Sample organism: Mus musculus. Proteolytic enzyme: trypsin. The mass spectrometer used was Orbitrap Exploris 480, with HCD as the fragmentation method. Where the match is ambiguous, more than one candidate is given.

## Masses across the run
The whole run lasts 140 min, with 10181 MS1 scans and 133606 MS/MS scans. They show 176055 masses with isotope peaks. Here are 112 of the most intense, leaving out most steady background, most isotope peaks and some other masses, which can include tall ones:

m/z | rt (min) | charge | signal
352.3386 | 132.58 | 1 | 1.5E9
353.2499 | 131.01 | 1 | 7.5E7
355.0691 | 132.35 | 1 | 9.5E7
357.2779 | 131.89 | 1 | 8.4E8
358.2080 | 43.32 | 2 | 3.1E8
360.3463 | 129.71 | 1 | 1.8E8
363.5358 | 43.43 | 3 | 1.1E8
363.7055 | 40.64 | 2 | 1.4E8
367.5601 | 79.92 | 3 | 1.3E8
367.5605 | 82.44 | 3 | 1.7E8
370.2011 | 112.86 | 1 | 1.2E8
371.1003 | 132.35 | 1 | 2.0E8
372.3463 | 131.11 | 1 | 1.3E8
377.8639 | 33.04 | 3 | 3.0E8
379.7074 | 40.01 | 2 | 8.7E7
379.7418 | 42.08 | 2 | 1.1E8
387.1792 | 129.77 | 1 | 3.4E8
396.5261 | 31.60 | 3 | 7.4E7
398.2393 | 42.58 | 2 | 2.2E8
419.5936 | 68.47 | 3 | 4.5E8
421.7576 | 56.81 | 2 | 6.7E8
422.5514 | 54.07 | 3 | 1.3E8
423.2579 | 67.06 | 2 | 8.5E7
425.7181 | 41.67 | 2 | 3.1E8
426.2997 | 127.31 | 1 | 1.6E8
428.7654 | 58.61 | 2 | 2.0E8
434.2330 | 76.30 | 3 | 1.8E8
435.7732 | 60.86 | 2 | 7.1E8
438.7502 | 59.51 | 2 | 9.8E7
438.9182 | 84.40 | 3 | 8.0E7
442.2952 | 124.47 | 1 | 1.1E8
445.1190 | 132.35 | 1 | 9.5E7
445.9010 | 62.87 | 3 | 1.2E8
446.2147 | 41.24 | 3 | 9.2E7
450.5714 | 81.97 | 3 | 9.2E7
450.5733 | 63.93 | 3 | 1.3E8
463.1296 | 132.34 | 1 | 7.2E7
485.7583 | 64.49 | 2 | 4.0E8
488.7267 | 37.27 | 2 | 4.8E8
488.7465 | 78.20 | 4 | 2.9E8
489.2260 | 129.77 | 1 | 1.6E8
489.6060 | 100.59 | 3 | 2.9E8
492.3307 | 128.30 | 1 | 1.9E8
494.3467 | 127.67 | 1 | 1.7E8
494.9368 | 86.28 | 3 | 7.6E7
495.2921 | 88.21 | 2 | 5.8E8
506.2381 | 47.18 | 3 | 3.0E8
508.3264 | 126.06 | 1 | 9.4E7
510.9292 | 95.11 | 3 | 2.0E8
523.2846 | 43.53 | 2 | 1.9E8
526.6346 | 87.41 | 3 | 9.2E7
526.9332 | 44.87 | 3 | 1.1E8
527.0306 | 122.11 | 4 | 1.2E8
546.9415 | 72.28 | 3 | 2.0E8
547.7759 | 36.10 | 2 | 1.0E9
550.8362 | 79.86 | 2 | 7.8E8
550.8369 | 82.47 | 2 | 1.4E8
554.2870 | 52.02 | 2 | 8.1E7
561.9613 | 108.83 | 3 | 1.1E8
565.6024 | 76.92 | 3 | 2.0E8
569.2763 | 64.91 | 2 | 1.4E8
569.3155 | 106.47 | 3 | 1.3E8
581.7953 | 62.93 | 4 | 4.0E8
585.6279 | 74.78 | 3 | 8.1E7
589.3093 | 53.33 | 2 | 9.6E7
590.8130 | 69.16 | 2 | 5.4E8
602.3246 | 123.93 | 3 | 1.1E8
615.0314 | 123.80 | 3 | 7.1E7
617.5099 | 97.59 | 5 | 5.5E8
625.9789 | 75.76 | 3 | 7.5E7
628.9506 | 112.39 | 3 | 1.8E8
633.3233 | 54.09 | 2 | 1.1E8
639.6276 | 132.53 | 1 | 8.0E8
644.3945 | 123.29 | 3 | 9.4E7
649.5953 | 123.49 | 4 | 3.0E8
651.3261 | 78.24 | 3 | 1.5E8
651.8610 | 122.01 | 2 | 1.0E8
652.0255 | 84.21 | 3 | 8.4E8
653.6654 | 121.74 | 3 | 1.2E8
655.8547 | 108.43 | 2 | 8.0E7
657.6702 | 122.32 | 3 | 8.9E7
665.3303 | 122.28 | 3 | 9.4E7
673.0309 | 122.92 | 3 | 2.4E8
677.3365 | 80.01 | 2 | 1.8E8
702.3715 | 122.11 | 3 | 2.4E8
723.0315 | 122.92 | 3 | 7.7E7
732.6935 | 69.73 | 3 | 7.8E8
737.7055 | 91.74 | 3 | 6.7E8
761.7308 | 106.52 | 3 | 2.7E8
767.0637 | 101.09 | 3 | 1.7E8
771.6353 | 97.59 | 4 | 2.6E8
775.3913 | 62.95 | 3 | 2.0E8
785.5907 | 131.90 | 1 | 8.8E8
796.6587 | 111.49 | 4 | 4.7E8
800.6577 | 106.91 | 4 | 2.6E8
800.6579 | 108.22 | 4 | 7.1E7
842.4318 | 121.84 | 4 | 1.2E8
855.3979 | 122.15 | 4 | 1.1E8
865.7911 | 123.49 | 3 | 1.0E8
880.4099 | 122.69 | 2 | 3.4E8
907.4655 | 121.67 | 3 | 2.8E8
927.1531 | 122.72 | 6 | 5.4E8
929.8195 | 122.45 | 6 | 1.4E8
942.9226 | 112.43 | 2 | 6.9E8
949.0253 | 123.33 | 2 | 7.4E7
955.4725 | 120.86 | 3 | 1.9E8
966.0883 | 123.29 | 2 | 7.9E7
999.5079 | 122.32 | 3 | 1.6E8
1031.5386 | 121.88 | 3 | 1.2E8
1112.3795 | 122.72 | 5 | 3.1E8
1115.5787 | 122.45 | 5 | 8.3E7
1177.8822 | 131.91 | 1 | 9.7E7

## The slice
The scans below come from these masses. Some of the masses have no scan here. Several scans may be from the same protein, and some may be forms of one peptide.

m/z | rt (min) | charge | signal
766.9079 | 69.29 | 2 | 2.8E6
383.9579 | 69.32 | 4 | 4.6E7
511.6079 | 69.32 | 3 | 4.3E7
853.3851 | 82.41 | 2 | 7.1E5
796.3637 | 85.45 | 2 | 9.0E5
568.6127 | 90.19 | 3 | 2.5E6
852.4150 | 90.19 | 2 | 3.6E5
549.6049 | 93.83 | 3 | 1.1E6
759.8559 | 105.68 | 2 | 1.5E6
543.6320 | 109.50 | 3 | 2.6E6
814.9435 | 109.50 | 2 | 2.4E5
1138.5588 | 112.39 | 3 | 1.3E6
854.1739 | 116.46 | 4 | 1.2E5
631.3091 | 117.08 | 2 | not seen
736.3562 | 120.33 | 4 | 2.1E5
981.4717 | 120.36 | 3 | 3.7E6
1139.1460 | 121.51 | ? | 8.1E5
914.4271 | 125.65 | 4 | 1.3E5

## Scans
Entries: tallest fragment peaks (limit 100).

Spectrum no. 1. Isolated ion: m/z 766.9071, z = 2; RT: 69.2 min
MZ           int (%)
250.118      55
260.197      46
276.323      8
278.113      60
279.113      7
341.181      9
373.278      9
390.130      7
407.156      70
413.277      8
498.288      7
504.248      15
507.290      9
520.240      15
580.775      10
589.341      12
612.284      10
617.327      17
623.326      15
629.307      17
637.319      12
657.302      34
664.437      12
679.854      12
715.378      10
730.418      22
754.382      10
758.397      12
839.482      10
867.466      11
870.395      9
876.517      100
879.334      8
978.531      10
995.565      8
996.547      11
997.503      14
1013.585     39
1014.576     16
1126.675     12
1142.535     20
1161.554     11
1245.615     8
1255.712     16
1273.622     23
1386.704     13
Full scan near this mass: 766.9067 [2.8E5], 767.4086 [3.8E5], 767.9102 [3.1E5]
Possible identities:
#1 NYELHPDKYILK (99%)
Source protein: Cathepsin D (Ctsd, P18242)
Interpreted peaks: y7+ at 876.517, b3+ at 407.156, b2+ at 278.113, a2+ at 250.118, y2+ at 260.197, y8+ at 1013.585, b5+ at 657.302, b10+ at 1273.622, internal-PDKYIL at 730.418, b9-H2O+ at 1142.535, a5+ at 629.307, internal-PDKYI at 617.327, y10+ at 1255.712, internal-PDKY at 504.248, b4+ at 520.240, b11+ at 1386.704, precursor-NH3++ at 758.397, y9+ at 1126.675, y5+ at 664.437, b10++ at 637.319, y8-NH3+ at 996.547, b9++ at 580.775, internal-PDK at 341.181, y8++ at 507.290, y3+ at 373.278, y8-H2O+ at 995.565, b3-NH3+ at 390.130, y8-H2O++ at 498.288

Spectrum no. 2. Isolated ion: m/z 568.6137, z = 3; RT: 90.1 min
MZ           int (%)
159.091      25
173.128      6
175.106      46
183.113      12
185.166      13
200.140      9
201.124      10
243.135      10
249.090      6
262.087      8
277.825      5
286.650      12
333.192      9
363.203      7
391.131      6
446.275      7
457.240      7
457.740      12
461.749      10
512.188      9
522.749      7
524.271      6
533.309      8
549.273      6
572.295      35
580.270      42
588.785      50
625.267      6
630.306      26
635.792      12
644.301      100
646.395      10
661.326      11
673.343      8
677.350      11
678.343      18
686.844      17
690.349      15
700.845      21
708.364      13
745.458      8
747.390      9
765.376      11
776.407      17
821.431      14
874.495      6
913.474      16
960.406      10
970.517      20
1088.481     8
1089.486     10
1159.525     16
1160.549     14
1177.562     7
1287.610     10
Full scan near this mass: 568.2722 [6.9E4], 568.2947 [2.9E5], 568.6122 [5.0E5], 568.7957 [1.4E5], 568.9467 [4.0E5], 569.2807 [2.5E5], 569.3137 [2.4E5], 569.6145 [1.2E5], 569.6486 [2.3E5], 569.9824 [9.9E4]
Possible identities:
#1 KAYWQVHMDQLEVG (99%)
Source protein: Cathepsin D (Ctsd, P18242)
Interpreted peaks: b10++ at 644.301, y2+ at 175.106, b9++ at 580.270, imm W at 159.091, b11++ at 700.845, b6+ at 776.407, b9+ at 1159.525, b7+ at 913.474, b10-NH3++ at 635.792, b2-NH3+ at 183.113, b12++ at 765.376, b5+ at 677.350, internal-LE at 243.135, b10+ at 1287.610, b2+ at 200.140, b3+ at 363.203, b8++ at 522.749, b7++ at 457.240, b4+ at 549.273

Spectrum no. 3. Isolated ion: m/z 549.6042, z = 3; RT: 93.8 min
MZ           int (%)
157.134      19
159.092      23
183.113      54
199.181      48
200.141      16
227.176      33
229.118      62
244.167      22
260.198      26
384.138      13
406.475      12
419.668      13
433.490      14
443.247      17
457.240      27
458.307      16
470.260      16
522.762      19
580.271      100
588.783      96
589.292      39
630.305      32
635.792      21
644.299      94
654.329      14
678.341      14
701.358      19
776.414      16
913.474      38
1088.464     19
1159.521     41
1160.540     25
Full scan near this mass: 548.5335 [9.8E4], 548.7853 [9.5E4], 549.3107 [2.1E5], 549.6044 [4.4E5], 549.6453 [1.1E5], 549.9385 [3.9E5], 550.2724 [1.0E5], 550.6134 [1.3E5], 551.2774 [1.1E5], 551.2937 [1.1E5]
Relative to scan 2, the neutral mass is about 57.03 Da lighter. Recurring here: scan 2's b2+, b6+, b7+, b7++, b8++, b9++ and b10++.
Possible identities:
#1 KAYWQVHMDQLEV (99%)
Source protein: Cathepsin D (Ctsd, P18242)
Interpreted peaks: b9++ at 580.271, b10++ at 644.299, y2-H2O+ at 229.118, b2-NH3+ at 183.113, b7+ at 913.474, b7++ at 457.240, imm W at 159.092, b10-NH3++ at 635.792, b8++ at 522.762, b2+ at 200.141, y4-H2O+ at 470.260, b6+ at 776.414, internal-HMD at 384.138

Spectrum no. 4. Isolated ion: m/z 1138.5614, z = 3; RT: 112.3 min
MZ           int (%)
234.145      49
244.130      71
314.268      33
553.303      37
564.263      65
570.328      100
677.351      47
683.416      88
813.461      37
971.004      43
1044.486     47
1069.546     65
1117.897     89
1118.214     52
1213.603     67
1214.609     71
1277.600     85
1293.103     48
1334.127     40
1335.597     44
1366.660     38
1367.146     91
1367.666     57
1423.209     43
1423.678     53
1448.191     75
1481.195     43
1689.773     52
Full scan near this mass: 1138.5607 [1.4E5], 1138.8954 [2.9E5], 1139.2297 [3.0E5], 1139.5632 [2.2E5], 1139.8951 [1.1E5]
Possible identities:
#1 LVDKNIFSFYLNRDPEGQPGGELM[+15.9949]LGGTDSK (60%)
#2 something unlisted (40%)
Source protein: Cathepsin D (Ctsd, P18242), if the peptide is right
Interpreted peaks: b5+ at 570.328, b6+ at 683.416, y13+ at 1277.600, y13-CH4SO+ isotope at 1214.609, y13-CH4SO+ at 1213.603, y6+ at 564.263, y2+ at 234.145, y7+ at 677.351, b5-NH3+ at 553.303, b7-NH3+ at 813.461

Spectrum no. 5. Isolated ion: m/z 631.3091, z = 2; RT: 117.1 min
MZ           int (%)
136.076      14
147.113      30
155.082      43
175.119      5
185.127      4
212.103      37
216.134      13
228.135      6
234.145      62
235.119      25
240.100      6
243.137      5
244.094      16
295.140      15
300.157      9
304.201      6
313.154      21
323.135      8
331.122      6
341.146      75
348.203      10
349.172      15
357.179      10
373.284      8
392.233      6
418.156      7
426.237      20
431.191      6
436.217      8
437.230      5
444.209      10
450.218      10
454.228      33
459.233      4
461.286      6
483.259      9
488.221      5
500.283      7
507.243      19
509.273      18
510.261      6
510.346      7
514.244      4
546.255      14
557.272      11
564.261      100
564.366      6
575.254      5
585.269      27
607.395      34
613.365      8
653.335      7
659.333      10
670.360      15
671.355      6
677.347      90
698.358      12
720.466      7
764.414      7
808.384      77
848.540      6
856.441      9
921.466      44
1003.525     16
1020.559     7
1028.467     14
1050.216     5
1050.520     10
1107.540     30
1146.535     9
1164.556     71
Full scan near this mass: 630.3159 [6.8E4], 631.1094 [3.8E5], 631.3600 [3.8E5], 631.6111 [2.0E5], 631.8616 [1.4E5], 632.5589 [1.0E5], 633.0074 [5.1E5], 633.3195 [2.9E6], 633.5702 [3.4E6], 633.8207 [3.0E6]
Possible identities:
#1 PGGELMLGGTDSK (99%)
Source protein: Cathepsin D (Ctsd, P18242)
Interpreted peaks: y6+ at 564.261, y7+ at 677.347, y8+ at 808.384, b4+ at 341.146, y12+ at 1164.556, y2+ at 234.145, y9+ at 921.466, b2+ at 155.082, b3+ at 212.103, b5+ at 454.228, y11+ at 1107.540, y1+ at 147.113, b6+ at 585.269, a5+ at 426.237, y5+ at 507.243, internal-GGE at 244.094, y3+ at 349.172, a7+ at 670.360, b11+ at 1028.467, y6-H2O+ at 546.255, y2-H2O+ at 216.134, b7+ at 698.358, a6+ at 557.272, y10+ at 1050.520, y7-H2O+ at 659.333, internal-GGEL at 357.179, y4+ at 450.218, internal-GEL at 300.157, y12-H2O+ at 1146.535, b5-H2O+ at 436.217, b4-H2O+ at 323.135, internal-GGTD at 331.122, internal-LGG at 228.135

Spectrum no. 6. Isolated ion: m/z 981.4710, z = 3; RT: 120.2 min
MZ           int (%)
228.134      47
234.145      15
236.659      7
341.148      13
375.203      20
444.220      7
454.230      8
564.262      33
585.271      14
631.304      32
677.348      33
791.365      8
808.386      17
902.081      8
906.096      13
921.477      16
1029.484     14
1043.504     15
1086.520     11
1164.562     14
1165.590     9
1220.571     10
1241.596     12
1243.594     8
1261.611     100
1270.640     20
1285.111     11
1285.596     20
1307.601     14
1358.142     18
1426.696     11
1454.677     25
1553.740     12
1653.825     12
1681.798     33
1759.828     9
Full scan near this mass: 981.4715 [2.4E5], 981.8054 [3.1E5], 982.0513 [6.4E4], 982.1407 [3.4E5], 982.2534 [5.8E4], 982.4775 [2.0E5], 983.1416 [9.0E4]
Against scan 5, this peptide measures about 1680.79 Da heavier. Shared peaks include scan 5's y2+, y6+, y7+, y8+, y9+ and y12+.
Possible identities:
#1 NIFSFYLNRDPEGQPGGELMLGGTDSK (90%)
Source protein: Cathepsin D (Ctsd, P18242)
Interpreted peaks: y13+ at 1261.611, b2+ at 228.134, y7+ at 677.348, y6+ at 564.262, b14+ at 1681.798, y13++ at 631.304, b3+ at 375.203, y25++ at 1358.142, y8+ at 808.386, y9+ at 921.477, y2+ at 234.145, y20++ at 1029.484, y12+ at 1164.562, internal-PGGELM at 585.271, internal-PGGE at 341.148, b13+ at 1553.740, internal-PGGEL at 454.230, y13-H2O+ at 1243.594, y8-NH3+ at 791.365, b4-H2O+ at 444.220

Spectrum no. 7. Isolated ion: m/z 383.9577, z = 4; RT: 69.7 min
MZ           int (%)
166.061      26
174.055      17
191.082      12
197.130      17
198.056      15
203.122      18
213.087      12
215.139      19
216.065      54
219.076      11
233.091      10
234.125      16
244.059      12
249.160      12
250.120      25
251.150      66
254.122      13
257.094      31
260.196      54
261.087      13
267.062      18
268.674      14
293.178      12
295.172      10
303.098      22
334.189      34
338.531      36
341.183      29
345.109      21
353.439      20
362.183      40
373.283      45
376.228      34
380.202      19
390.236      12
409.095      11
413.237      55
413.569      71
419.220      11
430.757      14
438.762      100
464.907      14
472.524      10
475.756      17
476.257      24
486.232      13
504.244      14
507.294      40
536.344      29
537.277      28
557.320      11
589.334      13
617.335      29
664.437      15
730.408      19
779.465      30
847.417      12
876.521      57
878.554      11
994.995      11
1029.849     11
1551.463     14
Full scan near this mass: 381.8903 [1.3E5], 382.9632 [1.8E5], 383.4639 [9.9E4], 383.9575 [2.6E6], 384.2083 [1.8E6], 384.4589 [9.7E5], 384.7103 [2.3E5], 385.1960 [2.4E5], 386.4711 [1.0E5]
Same neutral mass as scan 1, at another charge. The peaks in common include that scan's y2+, y3+, y5+, y7+ and y8++.
Possible identities:
#1 NYELHPDKYILK (99%)
Source protein: Cathepsin D (Ctsd, P18242)
Interpreted peaks: y7++ at 438.762, y7+ at 876.521, y2+ at 260.196, y3+ at 373.283, y8++ at 507.294, y8+++ at 338.531, y9+++ at 376.228, y6+ at 779.465, internal-PDK at 341.183, y4+ at 536.344, a2+ at 250.120, internal-PDKYIL at 730.408, y5+ at 664.437, y4++ at 268.674, internal-PDKY at 504.244, b2-NH3+ at 261.087, y6++ at 390.236

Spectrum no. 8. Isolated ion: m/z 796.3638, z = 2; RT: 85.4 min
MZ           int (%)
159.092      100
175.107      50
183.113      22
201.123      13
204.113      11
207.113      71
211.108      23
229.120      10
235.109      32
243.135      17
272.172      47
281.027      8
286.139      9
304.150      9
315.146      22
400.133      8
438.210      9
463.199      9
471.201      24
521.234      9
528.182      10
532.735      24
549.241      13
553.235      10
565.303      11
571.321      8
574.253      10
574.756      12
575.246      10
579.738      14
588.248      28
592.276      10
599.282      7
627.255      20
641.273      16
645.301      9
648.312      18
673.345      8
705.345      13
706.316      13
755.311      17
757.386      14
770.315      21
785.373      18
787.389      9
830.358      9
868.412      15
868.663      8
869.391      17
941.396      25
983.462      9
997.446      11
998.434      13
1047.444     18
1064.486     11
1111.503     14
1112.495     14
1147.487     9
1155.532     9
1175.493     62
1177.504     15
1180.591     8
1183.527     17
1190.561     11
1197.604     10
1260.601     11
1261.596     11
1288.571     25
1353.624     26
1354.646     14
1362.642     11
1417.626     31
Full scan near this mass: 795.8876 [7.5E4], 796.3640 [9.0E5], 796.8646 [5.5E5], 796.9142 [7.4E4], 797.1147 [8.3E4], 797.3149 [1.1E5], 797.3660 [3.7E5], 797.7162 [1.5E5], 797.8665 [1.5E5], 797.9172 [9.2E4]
Relative to scan 2, this peptide measures about 112.11 Da lighter. Shared peaks include scan 2's y2+. Moved by the same mass, divided by the ion's charge: scan 2's b10+ to 1175.493 (b9+ here), b10++ to 588.248 (b9++ here).
Possible identities:
#1 AYWQVHM[+15.9949]DQLEVG (99%)
Source protein: Cathepsin D (Ctsd, P18242)
Interpreted peaks: imm W at 159.092, a2+ at 207.113, b9+ at 1175.493, y2+ at 175.107, b2+ at 235.109, b11+ at 1417.626, b9++ at 588.248, b11-CH4SO+ at 1353.624, b10+ at 1288.571, b8+ at 1047.444, b5+ at 648.312, b6+ at 785.373, b7-CH4SO+ at 868.412, b9-NH3++ at 579.738, b4+ at 549.241, y3+ at 304.150, y3-H2O+ at 286.139

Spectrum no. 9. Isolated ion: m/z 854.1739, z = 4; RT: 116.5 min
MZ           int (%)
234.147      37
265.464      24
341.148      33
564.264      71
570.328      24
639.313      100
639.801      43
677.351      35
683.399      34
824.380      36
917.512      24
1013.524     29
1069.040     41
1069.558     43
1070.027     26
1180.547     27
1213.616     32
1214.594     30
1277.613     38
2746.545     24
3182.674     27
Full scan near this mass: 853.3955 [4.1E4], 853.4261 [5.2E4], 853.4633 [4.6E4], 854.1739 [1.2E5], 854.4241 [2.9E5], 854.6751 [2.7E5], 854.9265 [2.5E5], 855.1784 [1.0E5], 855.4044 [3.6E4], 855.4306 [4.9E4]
Compared with scan 6, this peptide measures about 471.28 Da heavier. The peaks in common include scan 6's y2+, y6+ and y7+.
Possible identities:
#1 LVDKNIFSFYLNRDPEGQPGGELM[+15.9949]LGGTDSK (90%)
Source protein: Cathepsin D (Ctsd, P18242)
Interpreted peaks: y13++ at 639.313, y6+ at 564.264, b18++ at 1069.040, y13+ at 1277.613, y2+ at 234.147, y8+ at 824.380, y7+ at 677.351, b6+ at 683.399, internal-PGGE at 341.148, y13-CH4SO+ at 1213.616, y12+ at 1180.547, b5+ at 570.328, b8+ at 917.512

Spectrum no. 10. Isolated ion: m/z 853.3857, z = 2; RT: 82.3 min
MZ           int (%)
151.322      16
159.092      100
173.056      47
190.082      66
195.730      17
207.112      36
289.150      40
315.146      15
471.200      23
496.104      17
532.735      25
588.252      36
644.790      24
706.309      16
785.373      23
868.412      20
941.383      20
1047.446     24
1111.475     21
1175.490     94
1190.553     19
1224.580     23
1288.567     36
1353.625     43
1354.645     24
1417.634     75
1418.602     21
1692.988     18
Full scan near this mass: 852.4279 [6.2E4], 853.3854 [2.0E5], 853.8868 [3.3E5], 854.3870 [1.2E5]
Relative to scan 8, this peptide measures about 114.04 Da heavier. Shared peaks include that scan's b6+, b8+, b9+, b9++, b10+ and b11+. Moved by the same mass: that scan's y2+ to 289.150 (y3+ here).
Possible identities:
#1 AYWQVHM[+15.9949]DQLEVGN (90%)
Source protein: Cathepsin D (Ctsd, P18242)
Interpreted peaks: imm W at 159.092, b9+ at 1175.490, b11+ at 1417.634, y2+ at 190.082, y2-NH3+ at 173.056, b11-CH4SO+ at 1353.625, y3+ at 289.150, b9++ at 588.252, b10+ at 1288.567, a2+ at 207.112, b8+ at 1047.446, b10++ at 644.790, b6+ at 785.373, b10-CH4SO+ at 1224.580, b7-CH4SO+ at 868.412, internal-WQ at 315.146

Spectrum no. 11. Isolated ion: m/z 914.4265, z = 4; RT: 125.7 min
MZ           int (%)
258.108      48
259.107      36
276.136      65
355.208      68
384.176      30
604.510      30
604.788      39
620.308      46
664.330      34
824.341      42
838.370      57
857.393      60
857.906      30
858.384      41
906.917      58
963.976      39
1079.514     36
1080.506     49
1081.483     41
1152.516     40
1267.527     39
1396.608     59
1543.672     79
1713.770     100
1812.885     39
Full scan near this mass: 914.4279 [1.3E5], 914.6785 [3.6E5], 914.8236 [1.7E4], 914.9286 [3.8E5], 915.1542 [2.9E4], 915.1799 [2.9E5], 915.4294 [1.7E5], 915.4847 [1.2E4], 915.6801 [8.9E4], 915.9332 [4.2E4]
Possible identities: no peptide assigned

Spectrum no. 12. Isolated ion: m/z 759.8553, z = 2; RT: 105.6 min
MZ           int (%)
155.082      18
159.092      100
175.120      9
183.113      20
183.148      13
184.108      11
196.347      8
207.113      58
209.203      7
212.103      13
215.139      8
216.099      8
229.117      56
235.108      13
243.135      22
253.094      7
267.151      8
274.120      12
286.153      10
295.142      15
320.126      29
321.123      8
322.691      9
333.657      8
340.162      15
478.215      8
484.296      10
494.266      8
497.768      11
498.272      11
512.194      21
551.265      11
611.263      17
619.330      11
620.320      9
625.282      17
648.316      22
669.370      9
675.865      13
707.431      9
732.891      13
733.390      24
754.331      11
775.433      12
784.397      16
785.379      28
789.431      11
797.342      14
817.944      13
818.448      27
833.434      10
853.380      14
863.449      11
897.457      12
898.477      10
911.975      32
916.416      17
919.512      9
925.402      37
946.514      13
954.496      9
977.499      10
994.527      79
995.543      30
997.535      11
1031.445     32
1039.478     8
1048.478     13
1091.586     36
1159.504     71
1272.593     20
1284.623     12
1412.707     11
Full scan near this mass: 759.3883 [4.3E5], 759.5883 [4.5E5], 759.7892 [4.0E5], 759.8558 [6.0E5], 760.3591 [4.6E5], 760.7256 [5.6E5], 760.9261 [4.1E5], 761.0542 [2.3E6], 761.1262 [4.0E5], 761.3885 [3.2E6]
Against scan 8, this peptide measures about 73.02 Da lighter. Recurring here: that scan's b2+, b5+ and b6+.
Possible identities:
#1 AYWQVHMDQLEV (99%)
Source protein: Cathepsin D (Ctsd, P18242)
Interpreted peaks: imm W at 159.092, b9+ at 1159.504, a2+ at 207.113, y2-H2O+ at 229.117, b8+ at 1031.445, b6+ at 785.379, b5+ at 648.316, internal-HMDQ at 512.194, b10+ at 1272.593, b7+ at 916.416, b2+ at 235.108, a5+ at 620.320

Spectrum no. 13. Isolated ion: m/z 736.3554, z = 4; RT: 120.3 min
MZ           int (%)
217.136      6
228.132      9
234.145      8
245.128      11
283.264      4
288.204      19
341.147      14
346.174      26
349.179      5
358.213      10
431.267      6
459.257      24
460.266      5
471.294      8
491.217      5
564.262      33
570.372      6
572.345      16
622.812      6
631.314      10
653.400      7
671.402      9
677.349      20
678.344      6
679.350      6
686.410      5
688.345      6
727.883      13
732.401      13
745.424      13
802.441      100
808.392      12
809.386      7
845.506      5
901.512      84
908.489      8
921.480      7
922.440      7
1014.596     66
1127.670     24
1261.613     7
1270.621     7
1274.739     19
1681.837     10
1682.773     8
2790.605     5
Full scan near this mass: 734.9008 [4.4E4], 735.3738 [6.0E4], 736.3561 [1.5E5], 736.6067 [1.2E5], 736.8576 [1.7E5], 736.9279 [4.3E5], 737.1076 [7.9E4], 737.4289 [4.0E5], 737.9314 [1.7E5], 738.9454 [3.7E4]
The same neutral mass as scan 6, at another charge and at about the same time. The peaks in common include that scan's b2+, y2+, y6+, y7+, y8+, y9+, y13+ and y13++.
Possible identities:
#1 NIFSFYLNRDPEGQPGGELMLGGTDSK (90%)
Source protein: Cathepsin D (Ctsd, P18242)
Interpreted peaks: y6+ at 564.262, y7+ at 677.349, y8+ at 808.392, y13++ at 631.314, b2+ at 228.132, y2+ at 234.145, y9+ at 921.480, y13+ at 1261.613, b10+ at 1270.621
Probably co-isolated: TPFLLVGTQIDLR [z=2] - y2+ at 288.204, b5+ at 572.345, y6+ at 745.424, y7+ at 802.441, y8+ at 901.512, y9+ at 1014.596

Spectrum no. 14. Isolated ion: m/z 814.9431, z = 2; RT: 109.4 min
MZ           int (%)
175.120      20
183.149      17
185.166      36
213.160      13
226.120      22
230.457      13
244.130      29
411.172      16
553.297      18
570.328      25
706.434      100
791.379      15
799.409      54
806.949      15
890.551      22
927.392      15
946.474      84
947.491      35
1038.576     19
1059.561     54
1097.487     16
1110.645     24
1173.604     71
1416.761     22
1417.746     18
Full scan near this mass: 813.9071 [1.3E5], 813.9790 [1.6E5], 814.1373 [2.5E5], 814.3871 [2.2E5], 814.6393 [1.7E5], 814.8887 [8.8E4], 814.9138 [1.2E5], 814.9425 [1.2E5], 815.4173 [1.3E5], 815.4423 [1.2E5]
Possible identities:
#1 LVDKNIFSFYLNR (99%)
Source protein: Cathepsin D (Ctsd, P18242)
Interpreted peaks: y7+ at 946.474, y9+ at 1173.604, y8+ at 1059.561, y6+ at 799.409, a2+ at 185.166, internal-DK at 244.130, b5+ at 570.328, y1+ at 175.120, b5-NH3+ at 553.297, b2+ at 213.160

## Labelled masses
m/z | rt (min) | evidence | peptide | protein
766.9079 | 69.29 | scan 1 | NYELHPDKYILK | Ctsd
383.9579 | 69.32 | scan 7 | NYELHPDKYILK | Ctsd
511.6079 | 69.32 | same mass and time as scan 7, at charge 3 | NYELHPDKYILK | Ctsd
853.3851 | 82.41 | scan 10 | AYWQVHM[+15.9949]DQLEVGN | Ctsd
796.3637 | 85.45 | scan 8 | AYWQVHM[+15.9949]DQLEVG | Ctsd
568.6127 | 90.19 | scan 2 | KAYWQVHMDQLEVG | Ctsd
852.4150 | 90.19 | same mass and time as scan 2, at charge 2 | KAYWQVHMDQLEVG | Ctsd
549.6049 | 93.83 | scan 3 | KAYWQVHMDQLEV | Ctsd
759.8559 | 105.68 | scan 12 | AYWQVHMDQLEV | Ctsd
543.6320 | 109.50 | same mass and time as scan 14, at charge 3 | LVDKNIFSFYLNR | Ctsd
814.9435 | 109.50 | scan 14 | LVDKNIFSFYLNR | Ctsd
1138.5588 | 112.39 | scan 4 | LVDKNIFSFYLNRDPEGQPGGELM[+15.9949]LGGTDSK (uncertain) | Ctsd, if the peptide is right
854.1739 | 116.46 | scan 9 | LVDKNIFSFYLNRDPEGQPGGELM[+15.9949]LGGTDSK | Ctsd
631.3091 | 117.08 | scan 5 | PGGELMLGGTDSK | Ctsd
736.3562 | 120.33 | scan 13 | NIFSFYLNRDPEGQPGGELMLGGTDSK | Ctsd
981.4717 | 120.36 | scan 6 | NIFSFYLNRDPEGQPGGELMLGGTDSK | Ctsd
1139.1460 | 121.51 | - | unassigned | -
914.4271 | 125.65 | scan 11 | unassigned | -

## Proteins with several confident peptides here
- Scans 1, 2, 3, 5, 6, 7, 8, 9, 10, 12, 13 and 14: 10 peptides of Cathepsin D (Ctsd, P18242). These scans cover residues 221-251, 265-279 and 344-355 of its 410 residues. Scan 4 may belong here too.